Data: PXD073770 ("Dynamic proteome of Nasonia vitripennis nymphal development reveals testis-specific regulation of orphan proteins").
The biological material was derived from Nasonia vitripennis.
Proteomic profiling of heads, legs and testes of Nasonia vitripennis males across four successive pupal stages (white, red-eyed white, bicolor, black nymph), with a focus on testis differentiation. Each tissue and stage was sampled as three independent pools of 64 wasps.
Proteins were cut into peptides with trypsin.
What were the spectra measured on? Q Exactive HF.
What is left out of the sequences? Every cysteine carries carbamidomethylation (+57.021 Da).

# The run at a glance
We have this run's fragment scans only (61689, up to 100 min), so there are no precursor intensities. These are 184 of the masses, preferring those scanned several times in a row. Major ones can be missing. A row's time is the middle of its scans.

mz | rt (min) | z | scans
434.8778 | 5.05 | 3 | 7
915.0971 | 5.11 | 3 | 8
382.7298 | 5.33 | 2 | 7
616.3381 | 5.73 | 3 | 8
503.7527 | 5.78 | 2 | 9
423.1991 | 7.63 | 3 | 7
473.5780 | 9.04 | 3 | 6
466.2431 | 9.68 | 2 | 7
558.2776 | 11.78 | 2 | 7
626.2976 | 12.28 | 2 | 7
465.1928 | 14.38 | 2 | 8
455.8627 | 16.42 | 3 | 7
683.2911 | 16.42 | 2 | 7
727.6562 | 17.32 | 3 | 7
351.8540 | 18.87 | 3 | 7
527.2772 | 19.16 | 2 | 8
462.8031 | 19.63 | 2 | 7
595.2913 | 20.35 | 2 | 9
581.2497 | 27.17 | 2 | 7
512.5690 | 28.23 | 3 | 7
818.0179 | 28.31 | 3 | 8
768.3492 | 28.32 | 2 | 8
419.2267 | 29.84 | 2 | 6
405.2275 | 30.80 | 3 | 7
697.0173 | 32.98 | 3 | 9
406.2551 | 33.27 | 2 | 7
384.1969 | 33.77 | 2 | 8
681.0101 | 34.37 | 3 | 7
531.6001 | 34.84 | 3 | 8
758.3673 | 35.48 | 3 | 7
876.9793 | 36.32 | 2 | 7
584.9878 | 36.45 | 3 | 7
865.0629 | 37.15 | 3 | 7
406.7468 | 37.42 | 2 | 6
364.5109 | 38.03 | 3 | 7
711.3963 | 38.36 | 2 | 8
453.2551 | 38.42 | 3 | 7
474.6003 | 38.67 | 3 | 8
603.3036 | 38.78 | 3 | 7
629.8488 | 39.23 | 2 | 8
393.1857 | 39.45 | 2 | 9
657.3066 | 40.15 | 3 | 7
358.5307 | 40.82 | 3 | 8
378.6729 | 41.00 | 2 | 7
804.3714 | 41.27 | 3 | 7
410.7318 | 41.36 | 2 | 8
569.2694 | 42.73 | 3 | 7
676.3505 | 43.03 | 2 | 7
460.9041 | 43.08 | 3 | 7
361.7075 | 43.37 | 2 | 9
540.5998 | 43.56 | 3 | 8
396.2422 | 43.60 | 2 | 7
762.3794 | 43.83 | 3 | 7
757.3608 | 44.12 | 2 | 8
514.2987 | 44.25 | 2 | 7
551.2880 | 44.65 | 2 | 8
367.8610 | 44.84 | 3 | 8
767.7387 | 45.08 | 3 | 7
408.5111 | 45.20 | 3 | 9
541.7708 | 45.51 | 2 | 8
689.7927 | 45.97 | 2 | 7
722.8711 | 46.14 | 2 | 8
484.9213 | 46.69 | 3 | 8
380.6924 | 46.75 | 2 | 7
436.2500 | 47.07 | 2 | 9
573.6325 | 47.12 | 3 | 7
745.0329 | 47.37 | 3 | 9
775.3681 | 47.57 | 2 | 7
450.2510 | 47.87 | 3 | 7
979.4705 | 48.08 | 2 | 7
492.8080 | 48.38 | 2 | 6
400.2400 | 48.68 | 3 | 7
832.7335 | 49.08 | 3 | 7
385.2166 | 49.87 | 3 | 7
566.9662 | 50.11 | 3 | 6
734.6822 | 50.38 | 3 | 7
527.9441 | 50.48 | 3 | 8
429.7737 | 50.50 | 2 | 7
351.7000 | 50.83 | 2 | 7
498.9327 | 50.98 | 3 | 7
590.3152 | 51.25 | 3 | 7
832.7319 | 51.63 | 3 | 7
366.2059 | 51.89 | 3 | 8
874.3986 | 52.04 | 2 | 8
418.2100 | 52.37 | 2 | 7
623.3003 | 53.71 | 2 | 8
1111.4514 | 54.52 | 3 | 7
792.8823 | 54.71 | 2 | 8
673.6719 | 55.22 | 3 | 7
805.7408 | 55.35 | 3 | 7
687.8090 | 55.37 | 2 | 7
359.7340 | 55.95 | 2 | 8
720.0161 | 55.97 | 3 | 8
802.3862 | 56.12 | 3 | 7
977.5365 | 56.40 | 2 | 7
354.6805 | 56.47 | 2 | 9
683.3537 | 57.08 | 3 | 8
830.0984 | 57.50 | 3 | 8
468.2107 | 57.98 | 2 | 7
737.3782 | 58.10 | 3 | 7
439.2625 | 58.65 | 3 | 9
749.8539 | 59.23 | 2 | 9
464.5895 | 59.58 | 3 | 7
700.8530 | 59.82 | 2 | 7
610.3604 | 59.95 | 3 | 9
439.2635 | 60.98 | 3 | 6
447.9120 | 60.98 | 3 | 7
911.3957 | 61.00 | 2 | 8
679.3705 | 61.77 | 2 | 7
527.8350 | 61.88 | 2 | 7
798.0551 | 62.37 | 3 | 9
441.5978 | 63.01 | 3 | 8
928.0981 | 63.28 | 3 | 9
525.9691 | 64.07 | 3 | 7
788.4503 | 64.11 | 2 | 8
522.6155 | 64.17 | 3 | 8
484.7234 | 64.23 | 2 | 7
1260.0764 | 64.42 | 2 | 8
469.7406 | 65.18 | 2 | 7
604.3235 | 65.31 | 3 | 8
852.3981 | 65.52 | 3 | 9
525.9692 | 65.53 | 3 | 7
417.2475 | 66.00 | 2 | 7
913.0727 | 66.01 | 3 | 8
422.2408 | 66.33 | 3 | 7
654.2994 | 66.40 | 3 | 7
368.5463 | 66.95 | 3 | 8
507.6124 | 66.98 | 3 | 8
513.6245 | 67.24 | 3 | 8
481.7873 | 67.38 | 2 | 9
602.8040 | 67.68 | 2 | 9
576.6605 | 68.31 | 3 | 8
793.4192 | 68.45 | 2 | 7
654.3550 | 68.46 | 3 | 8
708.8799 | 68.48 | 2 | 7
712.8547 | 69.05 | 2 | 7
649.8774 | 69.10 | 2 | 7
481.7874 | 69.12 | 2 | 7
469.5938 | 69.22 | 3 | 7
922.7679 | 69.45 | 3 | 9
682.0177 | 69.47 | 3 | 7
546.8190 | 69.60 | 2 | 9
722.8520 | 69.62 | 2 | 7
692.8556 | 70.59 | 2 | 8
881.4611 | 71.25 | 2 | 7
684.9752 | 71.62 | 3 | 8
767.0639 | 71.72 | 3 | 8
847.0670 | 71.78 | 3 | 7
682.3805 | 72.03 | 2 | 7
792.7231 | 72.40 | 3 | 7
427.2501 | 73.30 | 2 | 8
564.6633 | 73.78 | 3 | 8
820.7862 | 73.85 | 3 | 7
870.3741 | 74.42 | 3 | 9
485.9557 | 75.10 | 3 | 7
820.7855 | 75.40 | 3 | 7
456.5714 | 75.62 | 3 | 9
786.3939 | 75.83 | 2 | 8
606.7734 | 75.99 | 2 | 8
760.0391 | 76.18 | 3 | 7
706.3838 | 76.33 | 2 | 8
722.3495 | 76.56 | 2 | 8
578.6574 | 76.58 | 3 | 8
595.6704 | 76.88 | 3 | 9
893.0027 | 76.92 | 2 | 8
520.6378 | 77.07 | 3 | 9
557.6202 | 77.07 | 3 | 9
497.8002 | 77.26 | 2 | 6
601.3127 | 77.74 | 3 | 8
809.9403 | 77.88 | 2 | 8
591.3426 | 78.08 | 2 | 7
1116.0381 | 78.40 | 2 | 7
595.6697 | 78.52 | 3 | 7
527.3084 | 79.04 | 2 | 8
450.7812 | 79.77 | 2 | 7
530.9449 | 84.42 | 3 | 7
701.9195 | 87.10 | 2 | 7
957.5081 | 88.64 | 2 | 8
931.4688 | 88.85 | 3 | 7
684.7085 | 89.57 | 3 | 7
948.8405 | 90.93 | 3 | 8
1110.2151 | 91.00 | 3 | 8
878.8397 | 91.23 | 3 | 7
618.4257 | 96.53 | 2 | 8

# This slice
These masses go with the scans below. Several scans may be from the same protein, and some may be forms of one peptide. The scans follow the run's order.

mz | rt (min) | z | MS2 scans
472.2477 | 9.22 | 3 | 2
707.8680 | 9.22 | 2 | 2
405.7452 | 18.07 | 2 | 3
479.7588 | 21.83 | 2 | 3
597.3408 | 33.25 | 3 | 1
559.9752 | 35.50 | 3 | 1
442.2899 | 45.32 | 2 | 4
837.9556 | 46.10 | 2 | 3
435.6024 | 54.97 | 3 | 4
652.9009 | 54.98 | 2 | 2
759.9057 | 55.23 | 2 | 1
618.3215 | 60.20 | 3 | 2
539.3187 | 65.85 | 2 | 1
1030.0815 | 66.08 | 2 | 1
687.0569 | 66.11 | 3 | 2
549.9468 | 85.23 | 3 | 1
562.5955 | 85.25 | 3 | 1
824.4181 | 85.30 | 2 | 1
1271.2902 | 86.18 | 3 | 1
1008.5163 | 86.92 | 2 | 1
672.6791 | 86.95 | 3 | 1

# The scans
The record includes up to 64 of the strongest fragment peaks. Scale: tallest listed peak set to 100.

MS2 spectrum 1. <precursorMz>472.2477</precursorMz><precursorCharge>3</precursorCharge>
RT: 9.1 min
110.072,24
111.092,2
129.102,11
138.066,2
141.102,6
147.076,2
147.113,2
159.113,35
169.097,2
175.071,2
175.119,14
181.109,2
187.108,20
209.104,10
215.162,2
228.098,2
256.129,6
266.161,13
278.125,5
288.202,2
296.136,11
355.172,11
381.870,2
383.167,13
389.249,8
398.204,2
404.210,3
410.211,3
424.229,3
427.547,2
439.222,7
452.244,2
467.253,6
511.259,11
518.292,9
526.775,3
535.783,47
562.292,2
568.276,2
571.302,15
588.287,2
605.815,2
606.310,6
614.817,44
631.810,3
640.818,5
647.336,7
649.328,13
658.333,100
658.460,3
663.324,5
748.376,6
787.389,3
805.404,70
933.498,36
Possible sequences:
1) VSSAHKGTEETLR [very strong]
Explained peaks:
- 658.333: y12++
- 805.404: y7
- 535.783: y9++
- 614.817: y11++
- 933.498: y8
- 159.113: a2
- 110.072: imm(H)
- 187.108: b2
- 571.302: y10++
- 175.119: y1
- 649.328: y12-H2O++
- 266.161: internal HK
- 383.167: internal SSAH
- 296.136: internal SAH
- 209.104: internal AH
- 518.292: y4
- 389.249: y3
- 439.222: y12+++
- 647.336: y5
- 467.253: y8++
- 748.376: y6
- 256.129: b3-H2O
- 606.310: y11-NH3++
- 278.125: internal SAH-H2O
- 526.775: y9-H2O++
- 424.229: internal SAHK
- 410.211: y11+++
- 787.389: y7-H2O
- 288.202: y2
- 147.076: internal SS-CO
- 605.815: y11-H2O++
- 169.097: b2-H2O
- 181.109: internal AH-CO
- 562.292: y10-H2O++
- 175.071: internal SS

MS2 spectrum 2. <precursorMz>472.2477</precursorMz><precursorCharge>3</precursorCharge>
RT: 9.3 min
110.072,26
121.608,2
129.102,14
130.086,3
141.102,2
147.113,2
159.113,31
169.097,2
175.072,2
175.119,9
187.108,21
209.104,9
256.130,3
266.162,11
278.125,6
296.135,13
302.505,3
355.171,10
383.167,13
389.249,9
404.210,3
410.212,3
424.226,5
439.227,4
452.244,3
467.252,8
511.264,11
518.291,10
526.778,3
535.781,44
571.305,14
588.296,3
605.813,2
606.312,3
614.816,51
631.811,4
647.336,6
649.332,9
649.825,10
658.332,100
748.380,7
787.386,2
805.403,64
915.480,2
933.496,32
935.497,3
Same precursor as scan 1 and at about the same time. The peaks in common include scan 1's y8, y8++, y9++, y10++, y11++, y11+++, y12++ and y12+++.
Possible sequences:
1) VSSAHKGTEETLR [very strong]
Explained peaks:
- 658.332: y12++
- 805.403: y7
- 614.816: y11++
- 535.781: y9++
- 933.496: y8
- 159.113: a2
- 110.072: imm(H)
- 187.108: b2
- 571.305: y10++
- 383.167: internal SSAH
- 296.135: internal SAH
- 266.162: internal HK
- 649.825: y12-NH3++
- 518.291: y4
- 175.119: y1
- 389.249: y3
- 209.104: internal AH
- 467.252: y8++
- 748.380: y6
- 278.125: internal SAH-H2O
- 647.336: y5
- 424.226: internal SAHK
- 439.227: y12+++
- 526.778: y9-H2O++
- 410.212: y11+++
- 256.130: b3-H2O
- 787.386: y7-H2O
- 169.097: b2-H2O
- 605.813: y11-H2O++
- 175.072: internal SS
- 915.480: y8-H2O

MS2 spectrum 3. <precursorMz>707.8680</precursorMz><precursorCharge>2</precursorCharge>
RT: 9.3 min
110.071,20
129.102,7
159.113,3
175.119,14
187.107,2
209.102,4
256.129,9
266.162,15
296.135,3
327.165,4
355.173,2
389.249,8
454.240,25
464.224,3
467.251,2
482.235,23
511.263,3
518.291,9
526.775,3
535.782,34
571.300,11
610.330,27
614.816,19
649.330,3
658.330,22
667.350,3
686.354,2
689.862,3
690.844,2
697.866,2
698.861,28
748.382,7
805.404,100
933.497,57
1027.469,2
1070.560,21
Same neutral mass as scan 1, at another charge and at about the same time. The peaks in common include scan 1's y6, y7, y8, y8++, y9++, y10++, y11++ and y12++.
Possible sequences:
1) VSSAHKGTEETLR [very strong]
Explained peaks:
- 805.404: y7
- 933.497: y8
- 535.782: y9++
- 698.861: parent-H2O++
- 610.330: b6
- 454.240: a5
- 482.235: b5
- 658.330: y12++
- 1070.560: y9
- 110.071: imm(H)
- 614.816: y11++
- 266.162: internal HK
- 175.119: y1
- 571.300: y10++
- 518.291: y4
- 256.129: b3-H2O
- 389.249: y3
- 748.382: y6
- 209.102: internal AH
- 327.165: b4-H2O
- 296.135: internal SAH
- 526.775: y9-H2O++
- 667.350: b7
- 464.224: b5-H2O
- 159.113: a2
- 467.251: y8++
- 187.107: b2

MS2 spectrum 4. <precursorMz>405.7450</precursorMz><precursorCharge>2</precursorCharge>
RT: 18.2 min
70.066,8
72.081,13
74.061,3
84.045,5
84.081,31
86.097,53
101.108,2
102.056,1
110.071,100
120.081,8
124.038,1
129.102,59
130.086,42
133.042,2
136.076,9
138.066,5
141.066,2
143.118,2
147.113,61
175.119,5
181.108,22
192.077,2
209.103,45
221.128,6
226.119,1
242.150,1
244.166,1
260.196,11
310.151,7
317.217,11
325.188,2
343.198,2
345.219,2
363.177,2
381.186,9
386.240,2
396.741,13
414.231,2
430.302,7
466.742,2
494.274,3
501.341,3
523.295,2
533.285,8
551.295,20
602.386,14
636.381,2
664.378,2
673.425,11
Possible sequences:
1) HATALGLK [very strong]
Explained peaks:
- 110.071: imm(H)
- 147.113: y1
- 129.102: y1-H2O
- 86.097: imm(L/I)
- 209.103: b2
- 130.086: y1-NH3
- 84.081: imm(K-NH3)
- 181.108: a2
- 551.295: b6
- 602.386: y6
- 396.741: parent-H2O++
- 673.425: y7
- 317.217: y3
- 260.196: y2
- 381.186: b4
- 533.285: b6-H2O
- 430.302: y4
- 310.151: b3
- 494.274: b5
- 501.341: y5
- 74.061: imm(T)
- 523.295: a6
- 636.381: a7
- 664.378: b7
- 101.108: imm(K)
- 343.198: internal TALG
- 363.177: b4-H2O
- 242.150: internal ALG

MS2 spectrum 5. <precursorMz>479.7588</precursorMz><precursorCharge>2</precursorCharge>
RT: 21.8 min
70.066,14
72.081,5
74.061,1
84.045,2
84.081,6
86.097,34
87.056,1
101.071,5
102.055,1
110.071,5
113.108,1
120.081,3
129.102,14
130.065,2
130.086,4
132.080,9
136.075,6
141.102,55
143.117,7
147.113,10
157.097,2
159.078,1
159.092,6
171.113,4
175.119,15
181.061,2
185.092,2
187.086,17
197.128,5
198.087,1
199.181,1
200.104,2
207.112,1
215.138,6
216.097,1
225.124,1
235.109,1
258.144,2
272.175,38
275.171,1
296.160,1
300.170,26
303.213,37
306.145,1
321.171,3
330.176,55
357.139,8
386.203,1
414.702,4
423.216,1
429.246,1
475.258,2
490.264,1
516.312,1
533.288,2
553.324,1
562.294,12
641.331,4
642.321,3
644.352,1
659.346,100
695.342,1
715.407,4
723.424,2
Possible sequences:
1) LWPSGDKR [very strong]
Explained peaks:
- 659.346: y6
- 330.176: y6++
- 272.175: a2
- 303.213: y2
- 86.097: imm(L/I)
- 300.170: b2
- 175.119: y1
- 70.066: imm(P)
- 562.294: y5
- 357.139: internal PSGD
- 84.081: imm(K-NH3)
- 159.092: imm(W)
- 414.702: y7-NH3++
- 641.331: y6-H2O
- 321.171: y6-H2O++
- 642.321: y6-NH3
- 475.258: y4
- 185.092: internal PS
- 157.097: internal PS-CO
- 423.216: y7++

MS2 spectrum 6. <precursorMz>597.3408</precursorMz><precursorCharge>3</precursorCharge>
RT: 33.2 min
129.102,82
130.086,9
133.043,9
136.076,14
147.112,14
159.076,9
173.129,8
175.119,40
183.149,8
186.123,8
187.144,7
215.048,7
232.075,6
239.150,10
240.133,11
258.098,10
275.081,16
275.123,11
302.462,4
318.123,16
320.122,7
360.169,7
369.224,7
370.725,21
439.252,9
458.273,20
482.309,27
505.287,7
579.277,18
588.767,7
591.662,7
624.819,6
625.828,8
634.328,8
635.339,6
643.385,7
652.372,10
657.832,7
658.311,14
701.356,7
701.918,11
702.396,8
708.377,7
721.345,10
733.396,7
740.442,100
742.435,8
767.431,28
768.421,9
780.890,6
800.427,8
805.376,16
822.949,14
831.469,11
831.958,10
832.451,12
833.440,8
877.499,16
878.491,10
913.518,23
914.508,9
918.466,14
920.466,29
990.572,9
Possible sequences:
1) KQMVVDVLHPGKPSVR [very strong]
Explained peaks:
- 740.442: y7
- 175.119: y1
- 767.431: y14++
- 913.518: b8
- 370.725: y7++
- 458.273: y4
- 877.499: y8
- 822.949: y15-NH3++
- 240.133: b2-NH3
- 701.918: y13++
- 831.469: y15++
- 239.150: b2-H2O
- 652.372: y12++
- 439.252: y8++
- 990.572: y9
- 800.427: b7
- 186.123: internal GK
- 591.662: parent-NH3+++
- 701.356: b6
- 643.385: y6

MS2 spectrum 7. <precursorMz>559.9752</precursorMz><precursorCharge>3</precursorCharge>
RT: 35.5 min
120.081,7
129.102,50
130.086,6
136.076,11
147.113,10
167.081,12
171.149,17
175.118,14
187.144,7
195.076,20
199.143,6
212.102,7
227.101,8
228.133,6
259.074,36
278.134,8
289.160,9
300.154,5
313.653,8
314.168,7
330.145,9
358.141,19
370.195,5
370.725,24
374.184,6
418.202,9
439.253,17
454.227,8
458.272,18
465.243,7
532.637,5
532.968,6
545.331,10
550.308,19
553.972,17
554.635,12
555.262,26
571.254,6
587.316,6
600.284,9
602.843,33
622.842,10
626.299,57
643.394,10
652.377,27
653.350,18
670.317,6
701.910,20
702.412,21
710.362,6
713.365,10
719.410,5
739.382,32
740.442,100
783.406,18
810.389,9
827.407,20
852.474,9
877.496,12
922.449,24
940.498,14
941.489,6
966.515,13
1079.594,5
Compared with scan 6, the neutral mass is about 112.10 Da lighter. Shared peaks include scan 6's y4, y6, y7, y7++, y8, y8++, y12++ and y13++.
Possible sequences:
1) QM[+15.9949]VVDVLHPGKPSVR [very strong]
Explained peaks:
- 740.442: y7
- 259.074: b2-NH3
- 602.843: y11++
- 652.377: y12++
- 370.725: y7++
- 702.412: y13++ isotope
- 701.910: y13++
- 358.141: b3-NH3
- 783.406: b7-H2O
- 458.272: y4
- 439.253: y8++
- 553.972: parent-H2O+++
- 175.118: y1
- 877.496: y8
- 545.331: y10++
- 643.394: y6
- 212.102: b2-CH4SO
- 465.243: internal DVLH
- 314.168: internal VVD
- 670.317: b6-H2O
- 571.254: b5-H2O
Likely co-fragmented peptide: KMNPEINIIAHENR [z=3] - y2 289.160, b3 374.184, y3 418.202, y4 555.262, b5 600.284, y5 626.299, b6 713.365, y6 739.382, b7 827.407, y7 852.474, y8 966.515, y9 1079.594

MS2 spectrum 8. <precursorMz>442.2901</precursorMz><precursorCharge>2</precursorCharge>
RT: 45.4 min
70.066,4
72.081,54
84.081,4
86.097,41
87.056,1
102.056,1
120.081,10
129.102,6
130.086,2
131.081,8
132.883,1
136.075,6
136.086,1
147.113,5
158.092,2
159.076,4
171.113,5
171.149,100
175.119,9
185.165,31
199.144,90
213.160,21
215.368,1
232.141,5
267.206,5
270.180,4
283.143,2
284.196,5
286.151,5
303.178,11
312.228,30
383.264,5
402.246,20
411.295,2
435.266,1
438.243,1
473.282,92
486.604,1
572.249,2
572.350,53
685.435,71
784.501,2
Possible sequences:
1) VVLVAVAGR [very strong]
Explained peaks:
- 171.149: a2
- 473.282: y5
- 199.144: b2
- 685.435: y7
- 72.081: imm(V)
- 572.350: y6
- 86.097: imm(L/I)
- 185.165: internal VL-CO
- 312.228: b3
- 213.160: internal VL
- 402.246: y4
- 303.178: y3
- 175.119: y1
- 171.113: internal VA
- 284.196: internal LVA
- 286.151: y3-NH3
- 232.141: y2
- 383.264: internal VLVA
- 270.180: internal VAV
- 158.092: y1-NH3
- 784.501: y8
- 411.295: b4

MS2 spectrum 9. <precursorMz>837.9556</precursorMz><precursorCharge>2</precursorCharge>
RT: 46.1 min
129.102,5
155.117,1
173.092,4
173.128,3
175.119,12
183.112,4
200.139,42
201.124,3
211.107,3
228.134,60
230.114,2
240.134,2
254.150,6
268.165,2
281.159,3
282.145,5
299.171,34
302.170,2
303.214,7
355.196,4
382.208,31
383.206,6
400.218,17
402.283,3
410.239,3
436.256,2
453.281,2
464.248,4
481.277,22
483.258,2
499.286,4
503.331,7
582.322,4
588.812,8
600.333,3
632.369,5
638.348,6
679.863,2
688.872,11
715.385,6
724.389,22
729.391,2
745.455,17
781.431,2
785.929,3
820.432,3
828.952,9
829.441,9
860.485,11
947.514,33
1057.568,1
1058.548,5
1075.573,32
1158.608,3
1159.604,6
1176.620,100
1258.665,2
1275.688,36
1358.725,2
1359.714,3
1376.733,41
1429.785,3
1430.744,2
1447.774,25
Possible sequences:
1) NLATVTQSDLETVKR [very strong]
Explained peaks:
- 1176.620: y10
- 228.134: b2
- 200.139: a2
- 1376.733: y12
- 1275.688: y11
- 299.171: b3
- 947.514: y8
- 1075.573: y9
- 382.208: b4-H2O
- 1447.774: y13
- 481.277: b5-H2O
- 724.389: y13++
- 400.218: b4
- 745.455: y6
- 175.119: y1
- 860.485: y7
- 688.872: y12++
- 829.441: parent-NH3++
- 828.952: parent-H2O++
- 588.812: y10++
- 503.331: y4
- 303.214: y2
- 638.348: y11++
- 715.385: y13-H2O++
- 1159.604: y10-NH3
- 282.145: b3-NH3
- 1058.548: y9-NH3
- 632.369: y5
- 183.112: internal TV-H2O
- 173.092: internal AT
- 499.286: b5
- 582.322: b6-H2O
- 211.107: b2-NH3
- 1158.608: y10-H2O
- 402.283: y3
- 201.124: internal TV
- 281.159: b3-H2O
- 173.128: internal TV-CO
- 600.333: b6
- 1359.714: y12-NH3
- 1258.665: y11-NH3
- 679.863: y12-H2O++
- 230.114: internal TQ
- 1430.744: y13-NH3
- 1358.725: y12-H2O
- 302.170: internal TVT
- 1057.568: y9-H2O

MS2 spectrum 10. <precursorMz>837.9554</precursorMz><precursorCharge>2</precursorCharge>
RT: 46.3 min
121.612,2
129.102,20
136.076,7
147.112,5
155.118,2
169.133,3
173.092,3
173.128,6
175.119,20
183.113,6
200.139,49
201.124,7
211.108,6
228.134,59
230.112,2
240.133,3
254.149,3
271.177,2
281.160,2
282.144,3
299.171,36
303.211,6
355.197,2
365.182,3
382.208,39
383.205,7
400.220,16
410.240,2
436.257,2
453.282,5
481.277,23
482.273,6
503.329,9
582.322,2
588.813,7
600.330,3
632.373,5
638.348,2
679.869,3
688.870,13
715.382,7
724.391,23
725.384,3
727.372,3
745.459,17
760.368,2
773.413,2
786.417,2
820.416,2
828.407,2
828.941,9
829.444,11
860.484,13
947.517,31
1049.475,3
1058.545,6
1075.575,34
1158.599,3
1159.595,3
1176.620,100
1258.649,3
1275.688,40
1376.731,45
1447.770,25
The same precursor as scan 9 and at about the same time. The peaks in common include that scan's y10, y10++, y11, y11++, y12, y12++, y13 and y13++.
Possible sequences:
1) NLATVTQSDLETVKR [very strong]
Explained peaks:
- 1176.620: y10
- 228.134: b2
- 200.139: a2
- 1376.731: y12
- 1275.688: y11
- 382.208: b4-H2O
- 299.171: b3
- 1075.575: y9
- 947.517: y8
- 1447.770: y13
- 724.391: y13++
- 481.277: b5-H2O
- 175.119: y1
- 745.459: y6
- 400.220: b4
- 860.484: y7
- 688.870: y12++
- 829.444: parent-NH3++
- 503.329: y4
- 828.941: parent-H2O++
- 715.382: y13-H2O++
- 588.813: y10++
- 201.124: internal TV
- 1058.545: y9-NH3
- 303.211: y2
- 173.128: internal TV-CO
- 183.113: internal TV-H2O
- 211.108: b2-NH3
- 632.373: y5
- 679.869: y12-H2O++
- 600.330: b6
- 1159.595: y10-NH3
- 1158.599: y10-H2O
- 173.092: internal AT
- 1258.649: y11-NH3
- 282.144: b3-NH3
- 230.112: internal TQ
- 271.177: a3
- 638.348: y11++
- 281.160: b3-H2O
- 582.322: b6-H2O

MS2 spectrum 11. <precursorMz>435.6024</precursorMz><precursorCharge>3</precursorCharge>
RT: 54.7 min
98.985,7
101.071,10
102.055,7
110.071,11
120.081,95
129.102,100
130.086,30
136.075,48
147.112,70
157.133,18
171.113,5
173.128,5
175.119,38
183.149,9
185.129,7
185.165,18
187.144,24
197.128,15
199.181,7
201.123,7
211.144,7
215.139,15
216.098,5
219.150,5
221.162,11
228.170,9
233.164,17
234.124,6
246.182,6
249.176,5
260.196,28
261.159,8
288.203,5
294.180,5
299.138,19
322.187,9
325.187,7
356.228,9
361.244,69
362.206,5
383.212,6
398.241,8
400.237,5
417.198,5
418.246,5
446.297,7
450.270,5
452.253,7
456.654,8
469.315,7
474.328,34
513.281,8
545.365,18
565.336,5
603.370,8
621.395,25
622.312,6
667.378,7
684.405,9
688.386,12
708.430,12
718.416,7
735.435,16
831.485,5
Possible sequences:
1) VKQLTNFITLK [very strong]
Explained peaks:
- 129.102: y1-H2O
- 120.081: imm(F)
- 147.112: y1
- 361.244: y3
- 474.328: y4
- 130.086: y1-NH3
- 260.196: y2
- 621.395: y5
- 187.144: internal LT-CO
- 233.164: internal FI-CO
- 735.435: y6
- 215.139: internal LT
- 197.128: internal LT-H2O
- 101.071: imm(Q)
- 356.228: b3
- 228.170: b2
- 684.405: b6
- 261.159: internal FI
- 603.370: y10++
- 211.144: b2-NH3
- 469.315: b4
- 667.378: b6-NH3
- 718.416: y6-NH3
- 216.098: internal TN
- 362.206: internal FIT

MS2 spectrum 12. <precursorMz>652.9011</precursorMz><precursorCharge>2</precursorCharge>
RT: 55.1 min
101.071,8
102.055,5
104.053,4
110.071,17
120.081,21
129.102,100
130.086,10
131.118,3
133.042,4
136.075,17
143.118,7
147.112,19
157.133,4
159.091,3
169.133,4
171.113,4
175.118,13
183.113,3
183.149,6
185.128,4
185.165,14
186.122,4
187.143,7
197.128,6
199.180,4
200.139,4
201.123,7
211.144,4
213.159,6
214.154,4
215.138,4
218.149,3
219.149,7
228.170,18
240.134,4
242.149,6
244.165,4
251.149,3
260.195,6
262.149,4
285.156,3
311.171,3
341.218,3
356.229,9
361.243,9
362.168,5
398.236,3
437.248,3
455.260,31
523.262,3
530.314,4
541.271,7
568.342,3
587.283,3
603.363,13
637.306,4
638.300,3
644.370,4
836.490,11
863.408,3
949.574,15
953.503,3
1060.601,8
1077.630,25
The same neutral mass as scan 11, at another charge and at about the same time. Shared peaks include scan 11's b2, b3, y1, y2, y3 and y10++.
Possible sequences:
1) VKQLTNFITLK [very strong]
Explained peaks:
- 129.102: y1-H2O
- 1077.630: y9
- 120.081: imm(F)
- 147.112: y1
- 228.170: b2
- 949.574: y8
- 603.363: y10++
- 836.490: y7
- 130.086: y1-NH3
- 356.229: b3
- 361.243: y3
- 1060.601: y9-NH3
- 101.071: imm(Q)
- 260.195: y2
- 211.144: b2-NH3
- 530.314: y9-H2O++

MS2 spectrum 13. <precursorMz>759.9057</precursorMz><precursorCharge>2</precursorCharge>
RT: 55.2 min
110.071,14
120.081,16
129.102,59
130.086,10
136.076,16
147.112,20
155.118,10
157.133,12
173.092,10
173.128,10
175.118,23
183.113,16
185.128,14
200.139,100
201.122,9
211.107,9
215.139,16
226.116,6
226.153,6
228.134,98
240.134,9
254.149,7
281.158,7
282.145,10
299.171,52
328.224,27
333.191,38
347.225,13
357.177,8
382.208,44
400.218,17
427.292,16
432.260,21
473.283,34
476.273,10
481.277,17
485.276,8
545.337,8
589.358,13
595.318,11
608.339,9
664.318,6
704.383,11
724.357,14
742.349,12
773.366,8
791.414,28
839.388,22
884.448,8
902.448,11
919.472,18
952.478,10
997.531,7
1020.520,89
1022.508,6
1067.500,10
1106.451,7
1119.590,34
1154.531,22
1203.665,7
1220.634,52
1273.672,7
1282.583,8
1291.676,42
Against scan 10, the neutral mass is about 156.10 Da lighter. The peaks in common include scan 10's b2, b3 and b4. Moved by the same mass: that scan's y2 to 147.112 (y1 here), y4 to 347.225 (y3 here), y5 to 476.273 (y4 here), y6 to 589.358 (y5 here), y7 to 704.383 (y6 here).
Possible sequences:
1) NLATVTQSDLETVK [very strong]
Explained peaks:
- 200.139: a2
- 228.134: b2
- 1020.520: y9
- 129.102: y1-H2O
- 1220.634: y11
- 299.171: b3
- 382.208: b4-H2O
- 1291.676: y12
- 1119.590: y10
- 791.414: y7
- 147.112: y1
- 919.472: y8
- 481.277: b5-H2O
- 400.218: b4
- 183.113: internal TV-H2O
- 185.128: internal LA
- 347.225: y3
- 589.358: y5
- 157.133: internal LA-CO
- 704.383: y6
- 902.448: y8-NH3
- 130.086: y1-NH3
- 282.145: b3-NH3
- 173.092: internal AT
- 476.273: y4
- 173.128: internal TV-CO
- 201.122: internal TV
- 211.107: b2-NH3
- 1273.672: y12-H2O
- 281.158: b3-H2O

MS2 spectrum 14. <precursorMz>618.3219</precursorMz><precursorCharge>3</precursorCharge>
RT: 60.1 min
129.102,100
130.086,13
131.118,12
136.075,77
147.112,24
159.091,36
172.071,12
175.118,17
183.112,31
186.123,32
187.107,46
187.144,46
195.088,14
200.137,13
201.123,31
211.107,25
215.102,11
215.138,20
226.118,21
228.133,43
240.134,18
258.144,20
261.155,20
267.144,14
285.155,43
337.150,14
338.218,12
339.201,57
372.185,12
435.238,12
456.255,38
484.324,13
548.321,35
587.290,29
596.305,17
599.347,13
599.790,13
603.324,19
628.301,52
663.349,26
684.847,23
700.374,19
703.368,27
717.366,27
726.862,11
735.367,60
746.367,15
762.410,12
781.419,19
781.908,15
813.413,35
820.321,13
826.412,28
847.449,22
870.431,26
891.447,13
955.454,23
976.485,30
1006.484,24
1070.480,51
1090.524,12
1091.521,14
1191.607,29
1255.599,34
Possible sequences:
1) LNGVTIGKDEYDIM[+15.9949]LR [very strong]
Explained peaks:
- 136.075: imm(Y)
- 735.367: y12++
- 628.301: y10++
- 1070.480: y8
- 187.144: internal TI-CO
- 228.133: b2
- 285.155: b3
- 813.413: y14++
- 548.321: y4
- 1255.599: y10
- 186.123: internal GK
- 183.112: internal VT-H2O
- 201.123: internal VT
- 587.290: b11-NH3++
- 826.412: y6
- 703.368: y12-CH4SO++
- 663.349: y5
- 870.431: y15++
- 211.107: b2-NH3
- 1006.484: y8-CH4SO
- 684.847: y11++
- 955.454: y7
- 215.138: internal TI
- 258.144: internal GVT
- 240.134: internal GVT-H2O
- 175.118: y1
- 596.305: y10-CH4SO++
- 267.144: b3-H2O
- 484.324: y4-CH4SO
- 200.137: a2
- 599.790: y9++
- 599.347: y5-CH4SO
- 372.185: internal NGVT
- 172.071: internal NG
- 435.238: y3
- 762.410: y6-CH4SO

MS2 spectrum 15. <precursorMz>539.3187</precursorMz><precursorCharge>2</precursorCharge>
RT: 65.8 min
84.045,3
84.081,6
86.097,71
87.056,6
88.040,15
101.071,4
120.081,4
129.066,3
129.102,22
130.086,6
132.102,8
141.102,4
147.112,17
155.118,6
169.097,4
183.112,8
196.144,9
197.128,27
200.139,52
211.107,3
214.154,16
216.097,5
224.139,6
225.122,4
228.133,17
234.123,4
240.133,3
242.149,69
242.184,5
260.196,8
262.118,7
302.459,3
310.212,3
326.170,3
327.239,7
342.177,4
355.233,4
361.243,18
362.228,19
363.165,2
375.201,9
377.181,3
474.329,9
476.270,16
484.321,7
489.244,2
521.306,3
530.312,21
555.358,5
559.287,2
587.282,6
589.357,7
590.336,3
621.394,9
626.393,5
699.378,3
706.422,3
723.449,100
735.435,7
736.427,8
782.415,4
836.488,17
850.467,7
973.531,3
Relative to scan 11, this peptide measures about 227.16 Da lighter. The peaks in common include scan 11's y1, y2, y3, y4, y5 and y6. Shifted by that mass: that scan's b4 to 242.149 (b2 here).
Possible sequences:
1) QLTNFITLK [very strong]
Explained peaks:
- 86.097: imm(L/I)
- 242.149: b2
- 129.102: y1-H2O
- 530.312: parent-H2O++
- 361.243: y3
- 836.488: y7
- 147.112: y1
- 214.154: a2
- 621.394: y5
- 375.201: internal NFI
- 474.329: y4
- 260.196: y2
- 262.118: internal NF
- 735.435: y6
- 87.056: imm(N)
- 130.086: y1-NH3
- 224.139: b2-H2O
- 587.282: b5-NH3
- 84.081: imm(K-NH3)
- 216.097: internal TN
- 242.184: y2-H2O
- 234.123: internal NF-CO
- 225.122: b2-NH3
- 120.081: imm(F)
- 101.071: a1
- 326.170: b3-NH3
- 84.045: imm(Q-NH3)
- 699.378: b6-H2O
- 363.165: internal TNF
Likely co-fragmented peptide: NLNFIKSEL [z=2] - y1 132.102, b2 228.133, b3 342.177, y4 476.270, b4 489.244, y5 589.357, y6 736.427, y7 850.467

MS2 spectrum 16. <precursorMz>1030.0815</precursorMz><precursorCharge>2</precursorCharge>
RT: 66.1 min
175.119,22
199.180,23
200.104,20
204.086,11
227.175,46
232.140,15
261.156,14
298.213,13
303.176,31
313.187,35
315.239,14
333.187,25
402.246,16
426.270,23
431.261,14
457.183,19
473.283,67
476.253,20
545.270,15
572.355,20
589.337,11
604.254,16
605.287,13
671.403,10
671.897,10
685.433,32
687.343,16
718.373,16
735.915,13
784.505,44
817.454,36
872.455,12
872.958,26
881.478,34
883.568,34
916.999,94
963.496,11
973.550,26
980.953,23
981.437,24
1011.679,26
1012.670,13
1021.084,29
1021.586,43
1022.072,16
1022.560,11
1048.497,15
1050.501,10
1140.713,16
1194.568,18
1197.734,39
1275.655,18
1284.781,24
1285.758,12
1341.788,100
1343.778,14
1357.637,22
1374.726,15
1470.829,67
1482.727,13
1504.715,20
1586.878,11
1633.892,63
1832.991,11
Against scan 8, the neutral mass is about 1175.58 Da heavier. Shared peaks include scan 8's y1, y2, y3, y4, y5, y6, y7 and y8. Moved by the same mass: scan 8's b2 to 1374.726 (b13 here), b4 to 1586.878 (b15 here).
Possible sequences:
1) ILAQYEGSGEKVVLVAVAGR [very strong]
Explained peaks:
- 1341.788: y14
- 916.999: y18++
- 473.283: y5
- 1470.829: y15
- 1633.892: y16
- 227.175: b2
- 784.505: y8
- 1021.586: parent-H2O++ isotope
- 1197.734: y12
- 817.454: y16++
- 313.187: internal LAQ
- 883.568: y9
- 881.478: y17++
- 685.433: y7
- 303.176: y3
- 1021.084: parent-H2O++
- 1011.679: y10
- 973.550: y19++
- 872.958: y17-NH3++
- 426.270: b4
- 199.180: a2
- 175.119: y1
- 572.355: y6
- 476.253: internal LAQY
- 200.104: internal AQ
- 1275.655: b12
- 402.246: y4
- 718.373: b6
- 1140.713: y11
- 232.140: y2
- 1374.726: b13
- 1048.497: b10
- 298.213: b3
- 735.915: y15++
- 1832.991: y18
- 1586.878: b15
- 589.337: b5
- 671.403: y14++

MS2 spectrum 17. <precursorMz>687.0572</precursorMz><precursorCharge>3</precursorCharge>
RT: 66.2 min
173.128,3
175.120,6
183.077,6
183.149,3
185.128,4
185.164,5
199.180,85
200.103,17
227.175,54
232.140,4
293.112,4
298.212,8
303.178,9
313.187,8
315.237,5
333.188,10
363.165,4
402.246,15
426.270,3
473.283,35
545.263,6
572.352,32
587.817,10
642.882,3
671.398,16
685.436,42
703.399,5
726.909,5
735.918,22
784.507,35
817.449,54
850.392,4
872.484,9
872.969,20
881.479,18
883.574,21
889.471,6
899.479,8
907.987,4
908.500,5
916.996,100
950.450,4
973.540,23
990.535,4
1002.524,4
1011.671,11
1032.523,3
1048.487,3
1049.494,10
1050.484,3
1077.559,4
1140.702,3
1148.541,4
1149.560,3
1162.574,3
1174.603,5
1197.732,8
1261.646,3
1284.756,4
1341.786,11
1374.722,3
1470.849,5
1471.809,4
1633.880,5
The same neutral mass as scan 16, in a different charge state and at about the same time. The peaks in common include that scan's y14, y14++, y15++, y16, y16++, y17++, y18++ and y19++.
Possible sequences:
1) ILAQYEGSGEKVVLVAVAGR [very strong]
Explained peaks:
- 916.996: y18++
- 199.180: a2
- 817.449: y16++
- 227.175: b2
- 685.436: y7
- 473.283: y5
- 784.507: y8
- 572.352: y6
- 973.540: y19++
- 735.918: y15++
- 883.574: y9
- 872.969: y17-NH3++
- 881.479: y17++
- 200.103: internal AQ
- 671.398: y14++
- 402.246: y4
- 1341.786: y14
- 1011.671: y10
- 303.178: y3
- 872.484: y17-H2O++
- 1197.732: y12
- 298.212: b3
- 313.187: internal LAQ
- 175.120: y1
- 1633.880: y16
- 726.909: y15-H2O++
- 185.128: internal LA
- 232.140: y2
- 907.987: y18-H2O++
- 293.112: internal YE
- 1284.756: y13
- 363.165: internal AQY
- 426.270: b4
- 1140.702: y11
- 1048.487: b10
- 642.882: y13++
- 1374.722: b13

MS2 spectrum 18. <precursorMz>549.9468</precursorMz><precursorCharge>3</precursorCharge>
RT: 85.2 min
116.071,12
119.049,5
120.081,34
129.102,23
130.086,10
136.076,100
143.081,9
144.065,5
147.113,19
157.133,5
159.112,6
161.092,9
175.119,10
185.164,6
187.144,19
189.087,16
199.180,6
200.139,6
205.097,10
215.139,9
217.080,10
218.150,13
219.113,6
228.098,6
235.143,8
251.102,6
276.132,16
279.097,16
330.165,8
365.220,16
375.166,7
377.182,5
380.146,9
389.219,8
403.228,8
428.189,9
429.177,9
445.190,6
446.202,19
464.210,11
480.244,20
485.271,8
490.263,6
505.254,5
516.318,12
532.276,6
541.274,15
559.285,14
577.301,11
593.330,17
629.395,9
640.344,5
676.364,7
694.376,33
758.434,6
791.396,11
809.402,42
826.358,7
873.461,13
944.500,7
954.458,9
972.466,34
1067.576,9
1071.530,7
Possible sequences:
1) STGFALVYDTLDFAK [very strong]
Explained peaks:
- 136.076: imm(Y)
- 809.402: y7
- 972.466: y8
- 120.081: imm(F)
- 694.376: y6
- 129.102: y1-H2O
- 480.244: y4
- 147.113: y1
- 446.202: b5-H2O
- 187.144: internal TL-CO
- 593.330: y5
- 276.132: internal GFA
- 189.087: b2
- 365.220: y3
- 279.097: internal YD
- 559.285: b6-H2O
- 218.150: y2
- 464.210: b5
- 791.396: y7-H2O
- 577.301: b6
- 130.086: y1-NH3
- 217.080: internal DT
- 205.097: internal GF
- 954.458: b9
- 161.092: a2
- 215.139: internal TL
- 380.146: internal YDT
- 330.165: internal DTL
- 389.219: internal GFAL
- 375.166: b4-H2O
- 1071.530: y9
- 676.364: b7
- 251.102: internal YD-CO
- 200.139: y2-H2O
- 228.098: b3-H2O
- 219.113: internal FA
- 445.190: internal DTLD
- 377.182: internal TGFA

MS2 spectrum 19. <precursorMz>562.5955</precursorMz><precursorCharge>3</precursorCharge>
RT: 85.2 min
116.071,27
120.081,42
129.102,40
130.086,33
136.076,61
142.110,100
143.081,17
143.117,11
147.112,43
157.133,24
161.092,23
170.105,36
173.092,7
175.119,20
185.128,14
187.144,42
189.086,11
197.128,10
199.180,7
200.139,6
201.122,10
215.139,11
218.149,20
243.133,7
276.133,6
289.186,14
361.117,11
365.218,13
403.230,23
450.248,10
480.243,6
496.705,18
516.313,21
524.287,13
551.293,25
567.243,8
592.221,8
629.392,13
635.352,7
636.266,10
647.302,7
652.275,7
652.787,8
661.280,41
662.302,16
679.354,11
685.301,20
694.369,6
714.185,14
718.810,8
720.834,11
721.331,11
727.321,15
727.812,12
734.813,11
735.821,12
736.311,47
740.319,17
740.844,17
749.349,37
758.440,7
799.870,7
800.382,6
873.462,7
Relative to scan 18, this peptide measures about 37.95 Da heavier. The peaks in common include that scan's b2, y1, y2, y3, y4 and y6.
Possible sequences:
1) STGFALVYDTLDFAK plus a calcium ion in place of two protons (+37.947 Da), site not determined [strong]
Explained peaks:
- 136.076: imm(Y)
- 147.112: y1
- 120.081: imm(F)
- 129.102: y1-H2O
- 749.349: y13++
- 130.086: y1-NH3
- 161.092: a2
- 218.149: y2
- 496.705: y8-H2O++
- 740.844: y13-NH3++
- 365.218: y3
- 721.331: y12++ isotope
- 189.086: b2
- 720.834: y12++
- 201.122: y2-NH3
- 799.870: y14++
- 647.302: y11++
- 694.369: y6
- 200.139: y2-H2O
- 276.133: internal GFA
- 480.243: y4

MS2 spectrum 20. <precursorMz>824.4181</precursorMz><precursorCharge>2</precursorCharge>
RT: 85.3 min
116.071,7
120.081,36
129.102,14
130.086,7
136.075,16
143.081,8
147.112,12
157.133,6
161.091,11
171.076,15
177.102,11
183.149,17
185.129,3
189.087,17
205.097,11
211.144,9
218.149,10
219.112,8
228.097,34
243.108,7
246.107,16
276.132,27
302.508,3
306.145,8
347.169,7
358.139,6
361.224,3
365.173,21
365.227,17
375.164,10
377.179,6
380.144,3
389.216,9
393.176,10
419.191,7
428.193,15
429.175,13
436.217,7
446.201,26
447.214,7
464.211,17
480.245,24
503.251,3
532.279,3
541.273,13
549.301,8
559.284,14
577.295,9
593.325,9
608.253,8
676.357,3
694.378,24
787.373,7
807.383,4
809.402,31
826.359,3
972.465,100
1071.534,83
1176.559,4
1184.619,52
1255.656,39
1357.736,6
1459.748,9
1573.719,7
Same neutral mass as scan 18, at another charge and at about the same time. Recurring here: that scan's y1, y2, y4, y5, y6, y7, y8 and y9.
Possible sequences:
1) STGFALVYDTLDFAK [very strong]
Explained peaks:
- 972.465: y8
- 1071.534: y9
- 1184.619: y10
- 1255.656: y11
- 120.081: imm(F)
- 228.097: b3-H2O
- 809.402: y7
- 276.132: internal GFA
- 446.201: b5-H2O
- 694.378: y6
- 480.245: y4
- 464.211: b5
- 189.087: b2
- 246.107: b3
- 136.075: imm(Y)
- 171.076: b2-H2O
- 559.284: b6-H2O
- 129.102: y1-H2O
- 147.112: y1
- 205.097: internal GF
- 177.102: internal GF-CO
- 161.091: a2
- 218.149: y2
- 393.176: b4
- 375.164: b4-H2O
- 1459.748: y13
- 593.325: y5
- 577.295: b6
- 389.216: internal GFAL
- 219.112: internal FA
- 549.301: a6
- 306.145: internal TGF
- 436.217: a5
- 130.086: y1-NH3
- 377.179: internal TGFA
- 157.133: internal AL-CO
- 676.357: b7
- 380.144: internal YDT
- 185.129: internal AL

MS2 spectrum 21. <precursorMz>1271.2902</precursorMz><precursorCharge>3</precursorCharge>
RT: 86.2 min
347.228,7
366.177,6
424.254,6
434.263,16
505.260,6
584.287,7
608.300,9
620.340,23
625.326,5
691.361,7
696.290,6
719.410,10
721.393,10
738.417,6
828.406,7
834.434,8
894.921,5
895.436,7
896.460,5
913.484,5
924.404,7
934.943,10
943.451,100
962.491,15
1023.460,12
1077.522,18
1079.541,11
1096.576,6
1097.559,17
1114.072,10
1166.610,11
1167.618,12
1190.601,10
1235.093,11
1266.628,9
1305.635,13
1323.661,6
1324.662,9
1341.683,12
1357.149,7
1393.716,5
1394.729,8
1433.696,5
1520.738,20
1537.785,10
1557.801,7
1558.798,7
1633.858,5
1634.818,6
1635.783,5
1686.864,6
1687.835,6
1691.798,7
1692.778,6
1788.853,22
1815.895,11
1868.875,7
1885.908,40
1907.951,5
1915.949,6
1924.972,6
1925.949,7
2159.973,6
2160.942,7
Possible sequences:
1) SNGLGPVLSGNTPFPVINCPPGNSQDIDQDVWSSLK via the M+2 peak [very strong]
Explained peaks:
- 943.451: y17++
- 1885.908: y17
- 620.340: y5
- 1788.853: y16
- 1520.738: y13
- 1077.522: y9
- 1097.559: b12
- 434.263: y4
- 962.491: y8
- 1305.635: y11
- 1341.683: b14
- 1023.460: y18++
- 1079.541: b12-H2O
- 1235.093: y22++
- 1537.785: b16
- 719.410: y6
- 934.943: y17-NH3++
- 721.393: b8-NH3
- 1190.601: y10
- 1324.662: b14-NH3
- 608.300: b7-NH3
- 834.434: y7
- 347.228: y3
- 1691.798: y15
- 1868.875: y17-NH3
- 1357.149: y24++
- 584.287: internal PVINC
- 1924.972: b19
- 738.417: b8
- 2159.973: y19
- 366.177: internal PPGN
- 1323.661: b14-H2O
- 424.254: internal PVIN
- 894.921: y16++
- 1433.696: y12
- 625.326: b7
- 1907.951: b19-NH3
- 1633.858: b17-NH3

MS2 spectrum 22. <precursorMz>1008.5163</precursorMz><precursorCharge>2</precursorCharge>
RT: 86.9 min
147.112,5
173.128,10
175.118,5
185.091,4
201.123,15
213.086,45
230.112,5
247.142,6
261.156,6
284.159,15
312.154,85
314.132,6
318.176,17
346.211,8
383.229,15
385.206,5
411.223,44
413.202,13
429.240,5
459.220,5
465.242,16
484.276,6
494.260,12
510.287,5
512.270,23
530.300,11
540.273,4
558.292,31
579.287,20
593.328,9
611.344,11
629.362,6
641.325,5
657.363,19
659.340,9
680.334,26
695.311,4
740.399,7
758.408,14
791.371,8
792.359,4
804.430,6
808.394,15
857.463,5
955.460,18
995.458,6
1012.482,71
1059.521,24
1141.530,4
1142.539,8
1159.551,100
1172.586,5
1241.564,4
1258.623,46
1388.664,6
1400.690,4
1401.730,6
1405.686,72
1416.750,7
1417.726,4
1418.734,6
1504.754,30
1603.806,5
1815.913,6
Possible sequences:
1) VTPDVVFVFGFQTNFGGGK [very strong]
Explained peaks:
- 1159.551: y11
- 312.154: internal PDV
- 1405.686: y13
- 1012.482: y10
- 1258.623: y12
- 213.086: internal PD
- 411.223: internal PDVV
- 558.292: internal PDVVF
- 1504.754: y14
- 680.334: y7
- 512.270: b5
- 579.287: y6
- 657.363: internal PDVVFV
- 955.460: y9
- 318.176: y4
- 465.242: y5
- 808.394: y8
- 201.123: b2
- 758.408: b7
- 413.202: b4
- 494.260: b5-H2O
- 611.344: b6
- 173.128: a2
- 593.328: b6-H2O
- 346.211: internal VVF
- 791.371: y8-NH3
- 740.399: b7-H2O
- 261.156: y3
- 1815.913: y17
- 484.276: a5
- 995.458: y10-NH3
- 1388.664: y13-NH3
- 247.142: internal VF
- 314.132: internal TPD
- 230.112: internal QT
- 147.112: y1
- 385.206: a4
- 1141.530: y11-H2O
- 185.091: internal PD-CO

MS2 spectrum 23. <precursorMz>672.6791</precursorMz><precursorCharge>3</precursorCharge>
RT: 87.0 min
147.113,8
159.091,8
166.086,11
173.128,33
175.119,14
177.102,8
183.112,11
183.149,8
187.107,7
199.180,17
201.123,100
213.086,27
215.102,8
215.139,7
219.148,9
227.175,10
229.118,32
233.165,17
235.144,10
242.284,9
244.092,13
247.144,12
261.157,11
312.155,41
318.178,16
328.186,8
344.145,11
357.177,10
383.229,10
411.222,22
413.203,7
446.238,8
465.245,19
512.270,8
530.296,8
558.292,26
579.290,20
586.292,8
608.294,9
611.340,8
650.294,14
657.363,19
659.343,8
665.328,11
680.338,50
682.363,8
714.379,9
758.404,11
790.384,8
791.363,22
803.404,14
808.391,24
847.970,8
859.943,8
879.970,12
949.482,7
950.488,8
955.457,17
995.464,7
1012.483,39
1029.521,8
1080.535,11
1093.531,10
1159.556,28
The same neutral mass as scan 22, at another charge and at about the same time. Recurring here: scan 22's y4, y5, y6, y7, y8, y9, y10 and y11.
Possible sequences:
1) VTPDVVFVFGFQTNFGGGK [very strong]
Explained peaks:
- 201.123: b2
- 680.338: y7
- 312.155: internal PDV
- 1012.483: y10
- 173.128: a2
- 1159.556: y11
- 213.086: internal PD
- 558.292: internal PDVVF
- 808.391: y8
- 411.222: internal PDVV
- 791.363: y8-NH3
- 579.290: y6
- 465.245: y5
- 657.363: internal PDVVFV
- 955.457: y9
- 318.178: y4
- 247.144: internal VF
- 758.404: b7
- 183.112: b2-H2O
- 261.157: y3
- 219.148: internal VF-CO
- 611.340: b6
- 215.102: internal DV
- 512.270: b5
- 859.943: y16++
- 790.384: y8-H2O
- 147.113: y1
- 995.464: y10-NH3
- 187.107: y2-NH3
- 413.203: b4

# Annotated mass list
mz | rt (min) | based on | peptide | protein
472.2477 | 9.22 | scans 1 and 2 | VSSAHKGTEETLR | PurE domain-containing protein (A0A7M7G957)
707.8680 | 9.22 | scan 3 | VSSAHKGTEETLR | PurE domain-containing protein (A0A7M7G957)
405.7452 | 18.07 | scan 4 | HATALGLK | PurE domain-containing protein (A0A7M7G957)
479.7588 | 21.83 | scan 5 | LWPSGDKR | PurE domain-containing protein (A0A7M7G957)
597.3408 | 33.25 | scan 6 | KQMVVDVLHPGKPSVR | 40S ribosomal protein S24 (A0A7M7G9D2)
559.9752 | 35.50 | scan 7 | QM[+15.9949]VVDVLHPGKPSVR | 40S ribosomal protein S24 (A0A7M7G9D2)
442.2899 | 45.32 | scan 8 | VVLVAVAGR | PurE domain-containing protein (A0A7M7G957)
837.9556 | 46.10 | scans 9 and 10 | NLATVTQSDLETVKR | PurE domain-containing protein (A0A7M7G957)
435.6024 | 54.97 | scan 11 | VKQLTNFITLK | PurE domain-containing protein (A0A7M7G957)
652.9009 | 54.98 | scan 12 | VKQLTNFITLK | PurE domain-containing protein (A0A7M7G957)
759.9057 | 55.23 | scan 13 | NLATVTQSDLETVK | PurE domain-containing protein (A0A7M7G957)
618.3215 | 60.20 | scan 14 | LNGVTIGKDEYDIM[+15.9949]LR | PurE domain-containing protein (A0A7M7G957)
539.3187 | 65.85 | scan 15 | QLTNFITLK | PurE domain-containing protein (A0A7M7G957)
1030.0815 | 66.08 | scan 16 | ILAQYEGSGEKVVLVAVAGR | PurE domain-containing protein (A0A7M7G957)
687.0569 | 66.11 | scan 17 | ILAQYEGSGEKVVLVAVAGR | PurE domain-containing protein (A0A7M7G957)
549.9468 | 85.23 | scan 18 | STGFALVYDTLDFAK | 40S ribosomal protein S24 (A0A7M7G9D2)
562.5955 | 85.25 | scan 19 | STGFALVYDTLDFAK and a calcium ion in place of two protons (+37.947 Da), position not fixed by the fragments | 40S ribosomal protein S24 (A0A7M7G9D2)
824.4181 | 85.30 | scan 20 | STGFALVYDTLDFAK | 40S ribosomal protein S24 (A0A7M7G9D2)
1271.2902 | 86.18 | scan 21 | SNGLGPVLSGNTPFPVINCPPGNSQDIDQDVWSSLK via the M+2 peak | PurE domain-containing protein (A0A7M7G957)
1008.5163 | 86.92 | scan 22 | VTPDVVFVFGFQTNFGGGK | 40S ribosomal protein S24 (A0A7M7G9D2)
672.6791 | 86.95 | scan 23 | VTPDVVFVFGFQTNFGGGK | 40S ribosomal protein S24 (A0A7M7G9D2)

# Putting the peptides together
- Scans 1, 2, 3, 4, 5, 8, 9, 10, 11, 12, 13, 14, 15, 16, 17 and 21: 11 peptides of PurE domain-containing protein (100122105, A0A7M7G957). These scans cover residues 149-164, 212-219, 229-243, 282-289, 294-362 and 399-409 of its 421 residues.
- Scans 6, 7, 18, 19, 20, 22 and 23: 4 peptides of 40S ribosomal protein S24 (100122507, A0A7M7G9D2). These scans cover residues 20-35 and 49-82 of its 133 residues.